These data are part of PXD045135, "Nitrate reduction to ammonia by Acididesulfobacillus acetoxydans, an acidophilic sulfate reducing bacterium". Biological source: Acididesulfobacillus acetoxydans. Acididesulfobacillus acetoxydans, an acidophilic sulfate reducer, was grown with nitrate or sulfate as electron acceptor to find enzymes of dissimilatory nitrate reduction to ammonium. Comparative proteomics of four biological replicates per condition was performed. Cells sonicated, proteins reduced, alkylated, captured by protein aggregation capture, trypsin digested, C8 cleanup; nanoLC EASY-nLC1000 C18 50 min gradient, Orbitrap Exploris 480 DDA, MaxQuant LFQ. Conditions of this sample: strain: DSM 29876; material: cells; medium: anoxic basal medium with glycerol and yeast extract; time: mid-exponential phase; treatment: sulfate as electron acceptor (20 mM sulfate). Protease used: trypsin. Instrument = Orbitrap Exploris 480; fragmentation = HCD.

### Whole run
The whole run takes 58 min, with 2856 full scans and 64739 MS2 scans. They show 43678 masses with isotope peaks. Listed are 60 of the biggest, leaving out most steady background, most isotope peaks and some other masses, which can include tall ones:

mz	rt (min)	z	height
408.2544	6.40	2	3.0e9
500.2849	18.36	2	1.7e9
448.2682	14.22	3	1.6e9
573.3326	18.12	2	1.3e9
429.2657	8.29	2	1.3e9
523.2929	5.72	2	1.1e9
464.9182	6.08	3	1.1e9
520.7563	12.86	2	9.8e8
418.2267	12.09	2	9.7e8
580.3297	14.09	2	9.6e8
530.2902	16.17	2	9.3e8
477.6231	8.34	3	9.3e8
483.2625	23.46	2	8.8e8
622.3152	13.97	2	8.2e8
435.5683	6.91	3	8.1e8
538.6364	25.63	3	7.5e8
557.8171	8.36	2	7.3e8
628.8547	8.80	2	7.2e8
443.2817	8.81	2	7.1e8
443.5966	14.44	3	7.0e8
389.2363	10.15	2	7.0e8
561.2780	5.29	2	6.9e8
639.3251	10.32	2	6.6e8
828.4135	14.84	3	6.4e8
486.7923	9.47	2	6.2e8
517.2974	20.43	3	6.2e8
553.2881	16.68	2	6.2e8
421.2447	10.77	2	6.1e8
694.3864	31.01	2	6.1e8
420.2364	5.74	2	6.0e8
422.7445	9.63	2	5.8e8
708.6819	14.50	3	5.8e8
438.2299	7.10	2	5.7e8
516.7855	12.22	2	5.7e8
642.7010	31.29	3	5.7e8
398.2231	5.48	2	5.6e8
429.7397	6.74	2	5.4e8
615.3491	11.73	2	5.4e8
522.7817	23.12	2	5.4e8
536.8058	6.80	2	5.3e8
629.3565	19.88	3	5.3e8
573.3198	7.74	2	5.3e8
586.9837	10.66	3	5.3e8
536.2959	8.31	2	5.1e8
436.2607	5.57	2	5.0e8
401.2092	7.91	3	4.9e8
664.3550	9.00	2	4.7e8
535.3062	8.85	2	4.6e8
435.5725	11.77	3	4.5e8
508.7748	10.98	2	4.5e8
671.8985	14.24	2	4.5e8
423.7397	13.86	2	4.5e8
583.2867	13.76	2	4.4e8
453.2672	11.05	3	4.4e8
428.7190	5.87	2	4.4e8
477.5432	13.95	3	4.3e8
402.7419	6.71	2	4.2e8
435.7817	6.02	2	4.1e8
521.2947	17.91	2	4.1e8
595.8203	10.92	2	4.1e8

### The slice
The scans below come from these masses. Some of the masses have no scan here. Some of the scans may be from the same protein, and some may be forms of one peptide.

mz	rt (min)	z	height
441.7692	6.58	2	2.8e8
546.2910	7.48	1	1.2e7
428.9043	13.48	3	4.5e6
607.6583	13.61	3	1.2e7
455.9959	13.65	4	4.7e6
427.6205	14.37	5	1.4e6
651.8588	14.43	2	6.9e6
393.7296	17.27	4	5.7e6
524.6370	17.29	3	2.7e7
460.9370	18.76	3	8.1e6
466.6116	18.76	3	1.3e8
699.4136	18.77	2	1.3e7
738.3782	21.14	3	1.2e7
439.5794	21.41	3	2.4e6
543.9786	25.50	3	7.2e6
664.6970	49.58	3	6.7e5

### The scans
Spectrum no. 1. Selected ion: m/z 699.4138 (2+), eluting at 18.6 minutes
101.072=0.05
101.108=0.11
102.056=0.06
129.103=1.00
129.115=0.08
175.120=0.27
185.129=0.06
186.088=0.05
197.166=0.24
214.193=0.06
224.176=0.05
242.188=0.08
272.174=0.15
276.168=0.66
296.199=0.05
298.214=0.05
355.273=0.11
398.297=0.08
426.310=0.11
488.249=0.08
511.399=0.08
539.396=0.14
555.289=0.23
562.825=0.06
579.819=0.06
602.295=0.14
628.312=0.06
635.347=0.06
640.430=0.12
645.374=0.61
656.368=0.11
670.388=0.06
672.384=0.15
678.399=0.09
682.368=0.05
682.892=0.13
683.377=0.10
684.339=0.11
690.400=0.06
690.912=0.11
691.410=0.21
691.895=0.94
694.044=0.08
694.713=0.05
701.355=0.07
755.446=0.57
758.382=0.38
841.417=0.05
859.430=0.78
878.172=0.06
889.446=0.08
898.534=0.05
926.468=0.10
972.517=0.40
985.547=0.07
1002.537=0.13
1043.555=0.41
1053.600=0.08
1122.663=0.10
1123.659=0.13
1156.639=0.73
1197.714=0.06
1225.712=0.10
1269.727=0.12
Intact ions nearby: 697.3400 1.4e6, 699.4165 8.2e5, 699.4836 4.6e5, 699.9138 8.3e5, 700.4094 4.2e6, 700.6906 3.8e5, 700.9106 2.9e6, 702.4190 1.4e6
Peak identities:
y1: 175.120
y2: 276.168
y4: 488.249
y5: 602.295
y6: 701.355
y7: 758.382
y8: 859.430
y9: 972.517
y10: 1043.555
y11: 1156.639
y12: 1269.727
b2: 242.188
b3: 355.273
b4: 426.310
b5: 539.396
b11: 1122.663
y6-NH3: 684.339
y8-H2O: 841.417
b2-H2O: 224.176
a1: 101.108
a2: 214.193
a5: 511.399
prec-H2O²⁺: 690.400
int. LA: 185.129
int. ILA: 298.214
immonium R: 129.115
b11 isotope: 1123.659
Likeliest peptide: KILALTGVNPDTR 99%

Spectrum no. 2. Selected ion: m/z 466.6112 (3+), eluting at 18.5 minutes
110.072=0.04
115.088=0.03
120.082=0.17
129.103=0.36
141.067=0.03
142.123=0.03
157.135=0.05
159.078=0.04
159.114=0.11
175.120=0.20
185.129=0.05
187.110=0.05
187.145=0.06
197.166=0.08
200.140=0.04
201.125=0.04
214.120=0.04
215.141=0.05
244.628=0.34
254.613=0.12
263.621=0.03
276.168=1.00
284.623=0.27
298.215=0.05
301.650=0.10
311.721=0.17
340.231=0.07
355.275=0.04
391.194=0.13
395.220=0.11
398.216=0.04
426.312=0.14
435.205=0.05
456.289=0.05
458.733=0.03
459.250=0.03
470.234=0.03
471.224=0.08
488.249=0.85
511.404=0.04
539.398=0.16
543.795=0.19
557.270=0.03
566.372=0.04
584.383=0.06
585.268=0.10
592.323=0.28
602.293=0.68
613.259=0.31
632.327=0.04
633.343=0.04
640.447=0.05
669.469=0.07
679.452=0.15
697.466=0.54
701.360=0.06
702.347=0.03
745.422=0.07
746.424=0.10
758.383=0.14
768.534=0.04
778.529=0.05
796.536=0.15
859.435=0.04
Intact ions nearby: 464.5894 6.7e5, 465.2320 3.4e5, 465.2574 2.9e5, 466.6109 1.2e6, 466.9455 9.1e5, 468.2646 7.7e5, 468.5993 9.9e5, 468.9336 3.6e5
The same neutral mass as scan 1, at another charge and at about the same time. Recurring here: scan 1's b5, y1, y2, y4, y5, y6, y7 and y8.
Peak identities:
y1: 175.120
y2: 276.168
y3: 391.194
y4: 488.249
y4²⁺: 244.628
y5: 602.293
y5²⁺: 301.650
y6: 701.360
y7: 758.383
y8: 859.435
b3: 355.275
b4: 426.312
b5: 539.398
b6: 640.447
b7: 697.466
b8: 796.536
y4-H2O: 470.234
y4-NH3: 471.224
y5-NH3: 585.268
b6-H2O²⁺: 311.721
b7-H2O: 679.452
b7-H2O²⁺: 340.231
b8-H2O: 778.529
a5: 511.404
a7: 669.469
a8: 768.534
int. TG-H2O: 141.067
int. LA-CO: 157.135
int. TG: 159.078
int. LA: 185.129
int. LT-CO: 187.145
int. VN: 214.120
int. LT: 215.141
int. ILA: 298.215
Likeliest peptide: KILALTGVNPDTR 99%

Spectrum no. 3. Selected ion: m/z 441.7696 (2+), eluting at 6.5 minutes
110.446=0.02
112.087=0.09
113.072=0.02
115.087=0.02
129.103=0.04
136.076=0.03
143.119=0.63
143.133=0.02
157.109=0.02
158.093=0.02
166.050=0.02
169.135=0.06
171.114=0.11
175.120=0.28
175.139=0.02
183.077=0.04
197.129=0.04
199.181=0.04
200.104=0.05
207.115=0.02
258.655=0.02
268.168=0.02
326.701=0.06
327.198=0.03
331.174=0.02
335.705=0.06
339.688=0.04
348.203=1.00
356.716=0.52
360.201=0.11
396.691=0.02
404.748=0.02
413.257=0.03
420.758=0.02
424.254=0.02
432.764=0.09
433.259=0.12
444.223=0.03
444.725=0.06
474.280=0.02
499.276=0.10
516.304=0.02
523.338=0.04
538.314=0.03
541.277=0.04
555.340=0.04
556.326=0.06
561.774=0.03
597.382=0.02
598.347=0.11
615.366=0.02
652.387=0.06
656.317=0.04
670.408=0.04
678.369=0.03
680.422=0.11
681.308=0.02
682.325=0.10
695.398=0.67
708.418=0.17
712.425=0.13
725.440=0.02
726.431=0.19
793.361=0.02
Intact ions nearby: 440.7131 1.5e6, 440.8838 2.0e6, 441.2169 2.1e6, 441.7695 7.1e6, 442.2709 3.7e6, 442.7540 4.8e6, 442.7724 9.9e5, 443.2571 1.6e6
Peak identities:
y1: 175.120
y3: 360.201
y4: 516.304
y4²⁺: 258.655
y5: 615.366
y6: 712.425
y6²⁺: 356.716
y7²⁺: 413.257
b2: 171.114
b3: 268.168
b5: 523.338
b7: 708.418
y1-H2O: 157.109
y1-NH3: 158.093
y4-NH3: 499.276
y5-NH3: 598.347
y6-NH3: 695.398
y6-NH3²⁺: 348.203
y7-NH3²⁺: 404.748
a2: 143.119
a7: 680.422
prec-H2O²⁺: 432.764
prec-NH3²⁺: 433.259
int. PV-CO: 169.135
int. PV: 197.129
int. PVRGQ: 538.314
immonium R-NH3: 112.087
Likeliest peptide: GLPVRGQR 99%

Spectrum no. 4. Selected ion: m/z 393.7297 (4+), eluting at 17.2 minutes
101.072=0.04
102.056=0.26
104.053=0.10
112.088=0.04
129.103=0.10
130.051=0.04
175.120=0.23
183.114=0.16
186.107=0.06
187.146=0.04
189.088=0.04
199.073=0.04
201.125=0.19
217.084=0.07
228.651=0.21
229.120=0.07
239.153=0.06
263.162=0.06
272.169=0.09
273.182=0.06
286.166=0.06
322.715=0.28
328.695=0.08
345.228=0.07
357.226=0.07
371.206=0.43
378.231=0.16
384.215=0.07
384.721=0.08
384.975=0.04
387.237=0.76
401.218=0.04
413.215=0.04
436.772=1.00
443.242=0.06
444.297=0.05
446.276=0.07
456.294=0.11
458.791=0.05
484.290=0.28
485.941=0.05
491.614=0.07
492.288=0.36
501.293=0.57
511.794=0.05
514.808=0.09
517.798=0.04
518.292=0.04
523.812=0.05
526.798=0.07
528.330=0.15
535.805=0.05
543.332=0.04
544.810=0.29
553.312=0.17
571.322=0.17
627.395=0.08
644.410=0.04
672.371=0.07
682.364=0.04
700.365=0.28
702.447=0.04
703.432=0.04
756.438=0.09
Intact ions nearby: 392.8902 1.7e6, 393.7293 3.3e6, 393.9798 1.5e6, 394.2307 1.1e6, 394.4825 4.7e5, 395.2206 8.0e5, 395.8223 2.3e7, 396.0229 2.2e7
Peak identities:
y1: 175.120
y4²⁺: 273.182
y5²⁺: 322.715
y6²⁺: 387.237
y7²⁺: 436.772
y8²⁺: 501.293
y9²⁺: 544.810
y12³⁺: 491.614
b3: 371.206
b3²⁺: 186.107
b4: 484.290
b5: 571.322
b5²⁺: 286.166
b6: 700.365
y4-NH3: 528.330
y5-NH3: 627.395
y6-NH3: 756.438
y6-H2O²⁺: 378.231
y8-H2O²⁺: 492.288
y9-H2O²⁺: 535.805
b2-NH3: 239.153
b5-H2O: 553.312
a4: 456.294
a5: 543.332
a6: 672.371
int. LS-H2O: 183.114
int. SE-CO: 189.088
int. SE-H2O: 199.073
int. LS: 201.125
int. SE: 217.084
int. DL: 229.120
int. VTR: 357.226
immonium E: 102.056
immonium R-NH3: 112.088
Likeliest peptide: VRDLSEVEVTRLR 99%

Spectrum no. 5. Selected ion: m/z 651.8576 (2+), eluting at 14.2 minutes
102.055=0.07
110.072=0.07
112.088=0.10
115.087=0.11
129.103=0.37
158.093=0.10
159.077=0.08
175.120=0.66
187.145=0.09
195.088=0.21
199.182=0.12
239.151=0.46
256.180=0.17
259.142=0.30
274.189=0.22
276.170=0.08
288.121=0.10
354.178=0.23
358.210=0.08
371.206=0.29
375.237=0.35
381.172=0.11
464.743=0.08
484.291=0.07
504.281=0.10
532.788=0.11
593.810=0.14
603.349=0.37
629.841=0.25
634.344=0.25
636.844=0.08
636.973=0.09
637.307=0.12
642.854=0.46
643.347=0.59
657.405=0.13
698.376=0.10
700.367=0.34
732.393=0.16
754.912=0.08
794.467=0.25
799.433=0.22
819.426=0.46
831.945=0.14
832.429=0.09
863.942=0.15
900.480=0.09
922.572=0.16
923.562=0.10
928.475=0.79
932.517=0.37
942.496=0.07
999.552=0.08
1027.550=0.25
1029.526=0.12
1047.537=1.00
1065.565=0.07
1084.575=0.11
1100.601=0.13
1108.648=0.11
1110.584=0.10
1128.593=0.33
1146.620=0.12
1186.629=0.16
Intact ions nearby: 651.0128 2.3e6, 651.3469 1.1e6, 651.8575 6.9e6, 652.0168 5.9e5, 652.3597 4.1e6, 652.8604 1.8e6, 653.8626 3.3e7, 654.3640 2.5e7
Relative to scan 4, the neutral mass is about 269.19 Da lighter. The peaks in common include that scan's b3, b4, b6 and y1.
Peak identities:
y1: 175.120
y2: 276.170
y3: 375.237
y4: 504.281
y5: 603.349
y6: 732.393
y7: 819.426
y8: 932.517
y9: 1047.537
b2: 256.180
b3: 371.206
b4: 484.291
b6: 700.367
b7: 799.433
b8: 928.475
b8²⁺: 464.743
b9: 1027.550
b10: 1128.593
y1-NH3: 158.093
y2-NH3: 259.142
y3-NH3: 358.210
y9-H2O: 1029.526
y10-NH3²⁺: 593.810
b2-NH3: 239.151
b3-NH3: 354.178
b10-H2O: 1110.584
a8: 900.480
a9: 999.552
a10: 1100.601
prec-H2O²⁺: 642.854
prec-NH3²⁺: 643.347
immonium E: 102.055
immonium R-NH3: 112.088
Likeliest peptide: VRDLSEVEVTR 99%

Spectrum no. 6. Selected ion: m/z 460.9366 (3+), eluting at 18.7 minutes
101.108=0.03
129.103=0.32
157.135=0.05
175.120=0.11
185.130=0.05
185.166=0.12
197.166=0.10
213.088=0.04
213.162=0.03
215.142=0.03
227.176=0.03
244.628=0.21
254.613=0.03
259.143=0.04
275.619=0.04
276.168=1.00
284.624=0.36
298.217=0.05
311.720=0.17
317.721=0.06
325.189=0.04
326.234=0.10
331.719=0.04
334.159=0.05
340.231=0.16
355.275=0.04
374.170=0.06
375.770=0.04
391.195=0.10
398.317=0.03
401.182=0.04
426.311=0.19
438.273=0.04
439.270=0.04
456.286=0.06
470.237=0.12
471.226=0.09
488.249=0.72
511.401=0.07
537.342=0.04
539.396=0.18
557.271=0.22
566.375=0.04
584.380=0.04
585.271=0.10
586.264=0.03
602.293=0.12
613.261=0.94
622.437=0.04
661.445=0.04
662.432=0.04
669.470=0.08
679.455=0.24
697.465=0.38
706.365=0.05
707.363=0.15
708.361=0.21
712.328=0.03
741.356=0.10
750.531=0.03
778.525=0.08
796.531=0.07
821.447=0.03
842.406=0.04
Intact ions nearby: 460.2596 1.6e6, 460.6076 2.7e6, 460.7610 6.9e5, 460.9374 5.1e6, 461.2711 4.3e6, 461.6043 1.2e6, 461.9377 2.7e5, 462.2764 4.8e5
Against scan 2, the neutral mass is about 17.02 Da lighter. Recurring here: scan 2's b5, b7, b8, y1, y2, y3, y4 and y4²⁺. Moved by the same mass: that scan's y5 to 585.271, y7 to 741.356, y8 to 842.406.
Peak identities:
y1: 175.120
y2: 276.168
y3: 391.195
y4: 488.249
y4²⁺: 244.628
y5: 585.271
y7: 741.356
y8: 842.406
b3: 355.275
b4: 426.311
b5: 539.396
b7: 697.465
b8: 796.531
y2-NH3: 259.143
y3-NH3: 374.170
y4-H2O: 470.237
y4-NH3: 471.226
y5-NH3²⁺: 284.624
y6-NH3²⁺: 334.159
b6-H2O: 622.437
b6-H2O²⁺: 311.720
b7-H2O: 679.455
b7-H2O²⁺: 340.231
b8-H2O: 778.525
b9-H2O²⁺: 438.273
a1: 101.108
a4: 398.317
a5: 511.401
a7: 669.470
int. LA-CO: 157.135
int. LA: 185.130
int. PD: 213.088
int. LT: 215.142
int. IL: 227.176
Likeliest peptide: KILALTGVN(-nh3)PDTR 70%

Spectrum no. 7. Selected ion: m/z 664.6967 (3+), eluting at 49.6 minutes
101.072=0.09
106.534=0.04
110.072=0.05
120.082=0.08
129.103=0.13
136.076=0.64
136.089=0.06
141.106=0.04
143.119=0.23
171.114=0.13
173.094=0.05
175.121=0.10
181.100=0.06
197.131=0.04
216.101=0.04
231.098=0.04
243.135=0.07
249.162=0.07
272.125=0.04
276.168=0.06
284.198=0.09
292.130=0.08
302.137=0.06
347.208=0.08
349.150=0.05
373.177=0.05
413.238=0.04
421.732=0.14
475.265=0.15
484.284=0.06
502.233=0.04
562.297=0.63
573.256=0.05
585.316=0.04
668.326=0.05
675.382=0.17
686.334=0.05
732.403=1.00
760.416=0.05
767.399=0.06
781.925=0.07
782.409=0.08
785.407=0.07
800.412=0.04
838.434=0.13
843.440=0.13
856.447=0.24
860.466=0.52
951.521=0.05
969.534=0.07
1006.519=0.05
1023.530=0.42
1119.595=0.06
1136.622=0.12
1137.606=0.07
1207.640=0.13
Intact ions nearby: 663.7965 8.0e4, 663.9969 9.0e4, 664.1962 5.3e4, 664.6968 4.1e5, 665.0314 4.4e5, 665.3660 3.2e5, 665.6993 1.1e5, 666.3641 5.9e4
Peak identities:
y1: 175.121
y2: 276.168
y3: 347.208
y4: 475.265
y5: 562.297
y6: 675.382
y7: 732.403
y8: 860.466
y9: 1023.530
y10: 1136.622
y11: 1207.640
b2: 171.114
b3: 284.198
b4: 413.238
b5: 484.284
b6: 585.316
b8: 785.407
b9: 856.447
b10: 969.534
y8-NH3: 843.440
y8-H2O²⁺: 421.732
y9-NH3: 1006.519
y10-NH3: 1119.595
b8-H2O: 767.399
b9-H2O: 838.434
b10-H2O: 951.521
a2: 143.119
int. AT: 173.094
int. SQ: 216.101
int. TE: 231.098
int. LE: 243.135
int. EAA: 272.125
int. YQ: 292.130
int. EAT: 302.137
int. YQG: 349.150
int. ATEA: 373.177
immonium Q: 101.072
immonium Y: 136.076
Likeliest peptide: GLLEATEAALYQGISQATR 90%

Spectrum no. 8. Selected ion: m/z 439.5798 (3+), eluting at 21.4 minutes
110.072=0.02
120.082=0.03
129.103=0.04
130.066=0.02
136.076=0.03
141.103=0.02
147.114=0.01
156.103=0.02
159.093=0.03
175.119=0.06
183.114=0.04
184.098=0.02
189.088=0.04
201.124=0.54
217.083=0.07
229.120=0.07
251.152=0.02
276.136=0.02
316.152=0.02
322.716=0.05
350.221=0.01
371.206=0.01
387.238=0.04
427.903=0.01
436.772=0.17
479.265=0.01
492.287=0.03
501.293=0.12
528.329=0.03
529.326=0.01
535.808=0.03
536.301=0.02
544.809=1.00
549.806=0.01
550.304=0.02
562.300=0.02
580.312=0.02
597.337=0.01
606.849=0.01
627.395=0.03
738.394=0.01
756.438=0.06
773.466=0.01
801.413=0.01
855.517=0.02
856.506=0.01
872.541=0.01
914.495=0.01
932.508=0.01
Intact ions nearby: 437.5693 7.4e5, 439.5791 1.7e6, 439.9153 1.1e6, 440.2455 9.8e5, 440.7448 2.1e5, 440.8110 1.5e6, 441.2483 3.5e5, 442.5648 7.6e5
Against scan 4, the neutral mass is about 255.17 Da lighter. Recurring here: scan 4's y1, y5²⁺, y6²⁺, y7²⁺, y8²⁺ and y9²⁺. Shifted by that mass: that scan's b4 to 229.120 (b2 here), b5 to 316.152 (b3 here).
Peak identities:
y1: 175.119
y5²⁺: 322.716
y6: 773.466
y6²⁺: 387.238
y7: 872.541
y7²⁺: 436.772
y8²⁺: 501.293
y9²⁺: 544.809
b2: 229.120
b3: 316.152
y4-NH3: 528.329
y5-NH3: 627.395
y6-NH3: 756.438
y7-NH3: 855.517
y8-H2O²⁺: 492.287
y9-H2O²⁺: 535.808
y9-NH3²⁺: 536.301
a2: 201.124
int. SE-CO: 189.088
int. SE: 217.083
Likeliest peptide: DLSEVEVTRLR 99%

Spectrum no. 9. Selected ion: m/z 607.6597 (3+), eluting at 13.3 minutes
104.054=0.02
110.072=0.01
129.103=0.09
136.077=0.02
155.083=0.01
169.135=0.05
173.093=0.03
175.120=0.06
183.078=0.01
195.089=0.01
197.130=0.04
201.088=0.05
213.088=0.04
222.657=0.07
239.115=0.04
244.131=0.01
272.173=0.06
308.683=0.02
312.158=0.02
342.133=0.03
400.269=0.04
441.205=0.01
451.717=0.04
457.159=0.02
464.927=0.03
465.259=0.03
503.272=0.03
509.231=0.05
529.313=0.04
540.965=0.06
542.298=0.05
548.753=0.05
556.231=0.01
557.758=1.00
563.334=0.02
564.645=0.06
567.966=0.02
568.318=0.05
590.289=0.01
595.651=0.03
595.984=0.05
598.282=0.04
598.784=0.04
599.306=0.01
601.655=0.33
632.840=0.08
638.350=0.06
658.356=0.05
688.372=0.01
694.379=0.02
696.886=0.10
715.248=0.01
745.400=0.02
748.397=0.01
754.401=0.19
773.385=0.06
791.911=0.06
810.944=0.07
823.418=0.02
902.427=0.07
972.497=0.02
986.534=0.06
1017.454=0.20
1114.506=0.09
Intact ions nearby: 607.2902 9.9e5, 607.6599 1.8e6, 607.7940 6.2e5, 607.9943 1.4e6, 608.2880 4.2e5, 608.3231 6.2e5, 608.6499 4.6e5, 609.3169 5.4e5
Peak identities:
y1: 175.120
y3²⁺: 222.657
y5²⁺: 308.683
y6: 745.400
y9²⁺: 568.318
y10²⁺: 632.840
y11²⁺: 696.886
y12²⁺: 754.401
y12³⁺: 503.272
y13²⁺: 810.944
y13³⁺: 540.965
y14³⁺: 564.645
b2: 201.088
y11-NH3²⁺: 688.372
b2-H2O: 183.078
a2: 173.093
prec-H2O³⁺: 601.655
immonium Y: 136.077
Likeliest peptide: EAIDKEYKVEGDLRR 99%

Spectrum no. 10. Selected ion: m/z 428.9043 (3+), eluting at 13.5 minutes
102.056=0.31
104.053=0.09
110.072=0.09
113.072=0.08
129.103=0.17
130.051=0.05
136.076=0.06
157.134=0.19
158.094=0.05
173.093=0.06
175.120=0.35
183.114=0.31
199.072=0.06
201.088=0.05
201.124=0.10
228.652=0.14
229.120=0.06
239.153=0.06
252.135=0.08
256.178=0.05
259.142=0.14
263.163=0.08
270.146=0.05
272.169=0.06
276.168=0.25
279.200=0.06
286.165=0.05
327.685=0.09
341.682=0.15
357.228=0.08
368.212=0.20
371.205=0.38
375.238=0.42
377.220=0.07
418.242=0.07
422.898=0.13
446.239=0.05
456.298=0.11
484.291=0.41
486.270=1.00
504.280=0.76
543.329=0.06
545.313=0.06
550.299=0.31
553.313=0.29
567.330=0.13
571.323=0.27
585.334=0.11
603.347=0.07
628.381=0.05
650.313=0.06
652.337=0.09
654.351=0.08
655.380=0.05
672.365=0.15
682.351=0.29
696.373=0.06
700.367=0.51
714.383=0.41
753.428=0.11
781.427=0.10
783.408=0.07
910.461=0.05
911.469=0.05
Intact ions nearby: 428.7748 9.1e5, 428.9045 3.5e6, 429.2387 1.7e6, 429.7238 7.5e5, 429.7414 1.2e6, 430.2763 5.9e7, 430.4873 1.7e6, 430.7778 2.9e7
Compared with scan 5, the neutral mass is about 18.01 Da lighter. Shared peaks include scan 5's b2, b3, b4, y1, y2, y3, y4 and y5. Moved by the same mass: scan 5's b6 to 682.351, b7 to 781.427, b8 to 910.461, y6 to 714.383.
Peak identities:
y1: 175.120
y2: 276.168
y3: 375.238
y4: 504.280
y5: 603.347
y6: 714.383
b2: 256.178
b3: 371.205
b4: 484.291
b5: 571.323
b5²⁺: 286.165
b6: 682.351
b6²⁺: 341.682
b7: 781.427
b8: 910.461
y1-NH3: 158.094
y2-NH3: 259.142
y3-H2O: 357.228
y4-H2O: 486.270
y5-H2O: 585.334
y6-H2O: 696.373
y7-H2O: 783.408
b2-NH3: 239.153
b5-H2O: 553.313
a4: 456.298
a5: 543.329
a7: 753.428
prec-H2O³⁺: 422.898
int. LS-H2O: 183.114
int. SE(-h2o): 199.072
int. LS: 201.124
int. DL: 229.120
immonium E: 102.056
b8 isotope: 911.469
Likeliest peptide: VRDLSE(-h2o)VEVTR 85%

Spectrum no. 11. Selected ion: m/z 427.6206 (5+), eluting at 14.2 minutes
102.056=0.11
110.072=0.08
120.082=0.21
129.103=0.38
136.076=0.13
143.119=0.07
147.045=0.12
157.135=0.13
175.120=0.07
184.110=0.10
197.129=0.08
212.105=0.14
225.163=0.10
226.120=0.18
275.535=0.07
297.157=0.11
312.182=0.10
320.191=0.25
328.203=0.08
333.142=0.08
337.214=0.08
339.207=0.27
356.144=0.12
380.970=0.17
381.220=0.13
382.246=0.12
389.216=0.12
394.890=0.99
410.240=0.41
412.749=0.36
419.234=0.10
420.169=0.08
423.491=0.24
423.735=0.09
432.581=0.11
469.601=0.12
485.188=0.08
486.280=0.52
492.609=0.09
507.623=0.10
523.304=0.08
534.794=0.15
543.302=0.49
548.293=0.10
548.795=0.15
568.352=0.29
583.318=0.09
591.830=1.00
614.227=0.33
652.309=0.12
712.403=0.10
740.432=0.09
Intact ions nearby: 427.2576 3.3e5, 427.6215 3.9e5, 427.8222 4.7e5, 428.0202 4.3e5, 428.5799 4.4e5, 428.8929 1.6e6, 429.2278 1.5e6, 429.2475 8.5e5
Peak identities:
y1: 175.120
y6²⁺: 320.191
y8²⁺: 412.749
y9²⁺: 486.280
y10²⁺: 543.302
y11²⁺: 591.830
y11³⁺: 394.890
y12³⁺: 432.581
y13²⁺: 712.403
y14³⁺: 507.623
b3: 356.144
b4: 485.188
b5: 614.227
b7²⁺: 420.169
y10-NH3²⁺: 534.794
y11-NH3²⁺: 583.318
int. PN-CO: 184.110
int. PN: 212.105
int. PQ: 226.120
int. PQI: 339.207
immonium E: 102.056
immonium H: 110.072
immonium F: 120.082
Likeliest peptide: AM(ox)HEEPQIPNFGKPGRGPR 99%

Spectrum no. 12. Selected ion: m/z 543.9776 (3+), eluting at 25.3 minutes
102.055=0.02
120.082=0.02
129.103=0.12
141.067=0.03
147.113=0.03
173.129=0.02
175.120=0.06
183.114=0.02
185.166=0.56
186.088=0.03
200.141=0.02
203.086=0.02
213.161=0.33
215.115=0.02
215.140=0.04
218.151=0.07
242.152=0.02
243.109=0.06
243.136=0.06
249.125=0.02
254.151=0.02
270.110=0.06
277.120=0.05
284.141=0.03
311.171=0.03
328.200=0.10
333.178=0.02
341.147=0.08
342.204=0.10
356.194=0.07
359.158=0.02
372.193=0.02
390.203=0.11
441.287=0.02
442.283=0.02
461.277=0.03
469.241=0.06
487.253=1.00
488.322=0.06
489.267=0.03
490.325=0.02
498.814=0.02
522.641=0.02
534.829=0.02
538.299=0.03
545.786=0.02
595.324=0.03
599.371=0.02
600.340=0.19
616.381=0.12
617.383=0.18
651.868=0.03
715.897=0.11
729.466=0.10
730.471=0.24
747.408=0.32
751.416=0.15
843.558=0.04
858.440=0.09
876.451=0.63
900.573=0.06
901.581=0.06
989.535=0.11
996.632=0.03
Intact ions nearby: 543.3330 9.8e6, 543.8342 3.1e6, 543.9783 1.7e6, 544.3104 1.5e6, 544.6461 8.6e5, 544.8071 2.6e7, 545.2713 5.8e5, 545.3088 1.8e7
Peak identities:
y1: 175.120
y9²⁺: 545.786
y10²⁺: 595.324
y11²⁺: 651.868
y13²⁺: 715.897
y14²⁺: 751.416
b2: 200.141
b4: 328.200
b5: 441.287
b2-NH3: 183.114
b3-H2O²⁺: 120.082
b4-NH3: 311.171
prec-NH3³⁺: 538.299
immonium E: 102.055
Likeliest peptide: KAGAIVGETLDLMRR 90%
Likely interfering peptide: VLEFIPGDAK (2+), giving y1 147.113, b2 213.161, y2 218.151, y3 333.178, b3 342.204, y4 390.203, y5 487.253, y6 600.340, y7 747.408, y8 876.451, y9 989.535

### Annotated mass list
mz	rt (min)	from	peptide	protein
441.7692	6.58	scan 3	GLPVRGQR	rpsM
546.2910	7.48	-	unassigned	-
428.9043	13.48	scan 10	VRDLSE(-h2o)VEVTR	rpsM
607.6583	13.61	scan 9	EAIDKEYKVEGDLRR	rpsM
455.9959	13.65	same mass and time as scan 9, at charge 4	EAIDKEYKVEGDLRR	rpsM
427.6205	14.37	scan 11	AM(ox)HEEPQIPNFGKPGRGPR	map
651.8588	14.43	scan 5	VRDLSEVEVTR	rpsM
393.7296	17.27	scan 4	VRDLSEVEVTRLR	rpsM
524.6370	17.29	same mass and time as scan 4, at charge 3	VRDLSEVEVTRLR	rpsM
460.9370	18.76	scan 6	KILALTGVN(-nh3)PDTR (uncertain)	rpsM, if the peptide is right
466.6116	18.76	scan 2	KILALTGVNPDTR	rpsM
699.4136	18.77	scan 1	KILALTGVNPDTR	rpsM
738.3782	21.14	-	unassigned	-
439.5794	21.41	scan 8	DLSEVEVTRLR	rpsM
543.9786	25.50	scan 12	KAGAIVGETLDLMRR	map
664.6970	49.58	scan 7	GLLEATEAALYQGISQATR	map

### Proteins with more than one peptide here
- Scans 1, 2, 3, 4, 5, 8, 9 and 10: 6 peptides of Small ribosomal subunit protein uS13 (rpsM, A0A8S0Y203). These scans cover residues 24-64 and 87-94 of its 115 residues. Scan 6 may belong here too.
- Scans 7, 11 and 12: 3 peptides of Methionine aminopeptidase (map, A0A8S0VVW3). These scans cover residues 15-29, 121-139 and 173-191 of its 248 residues.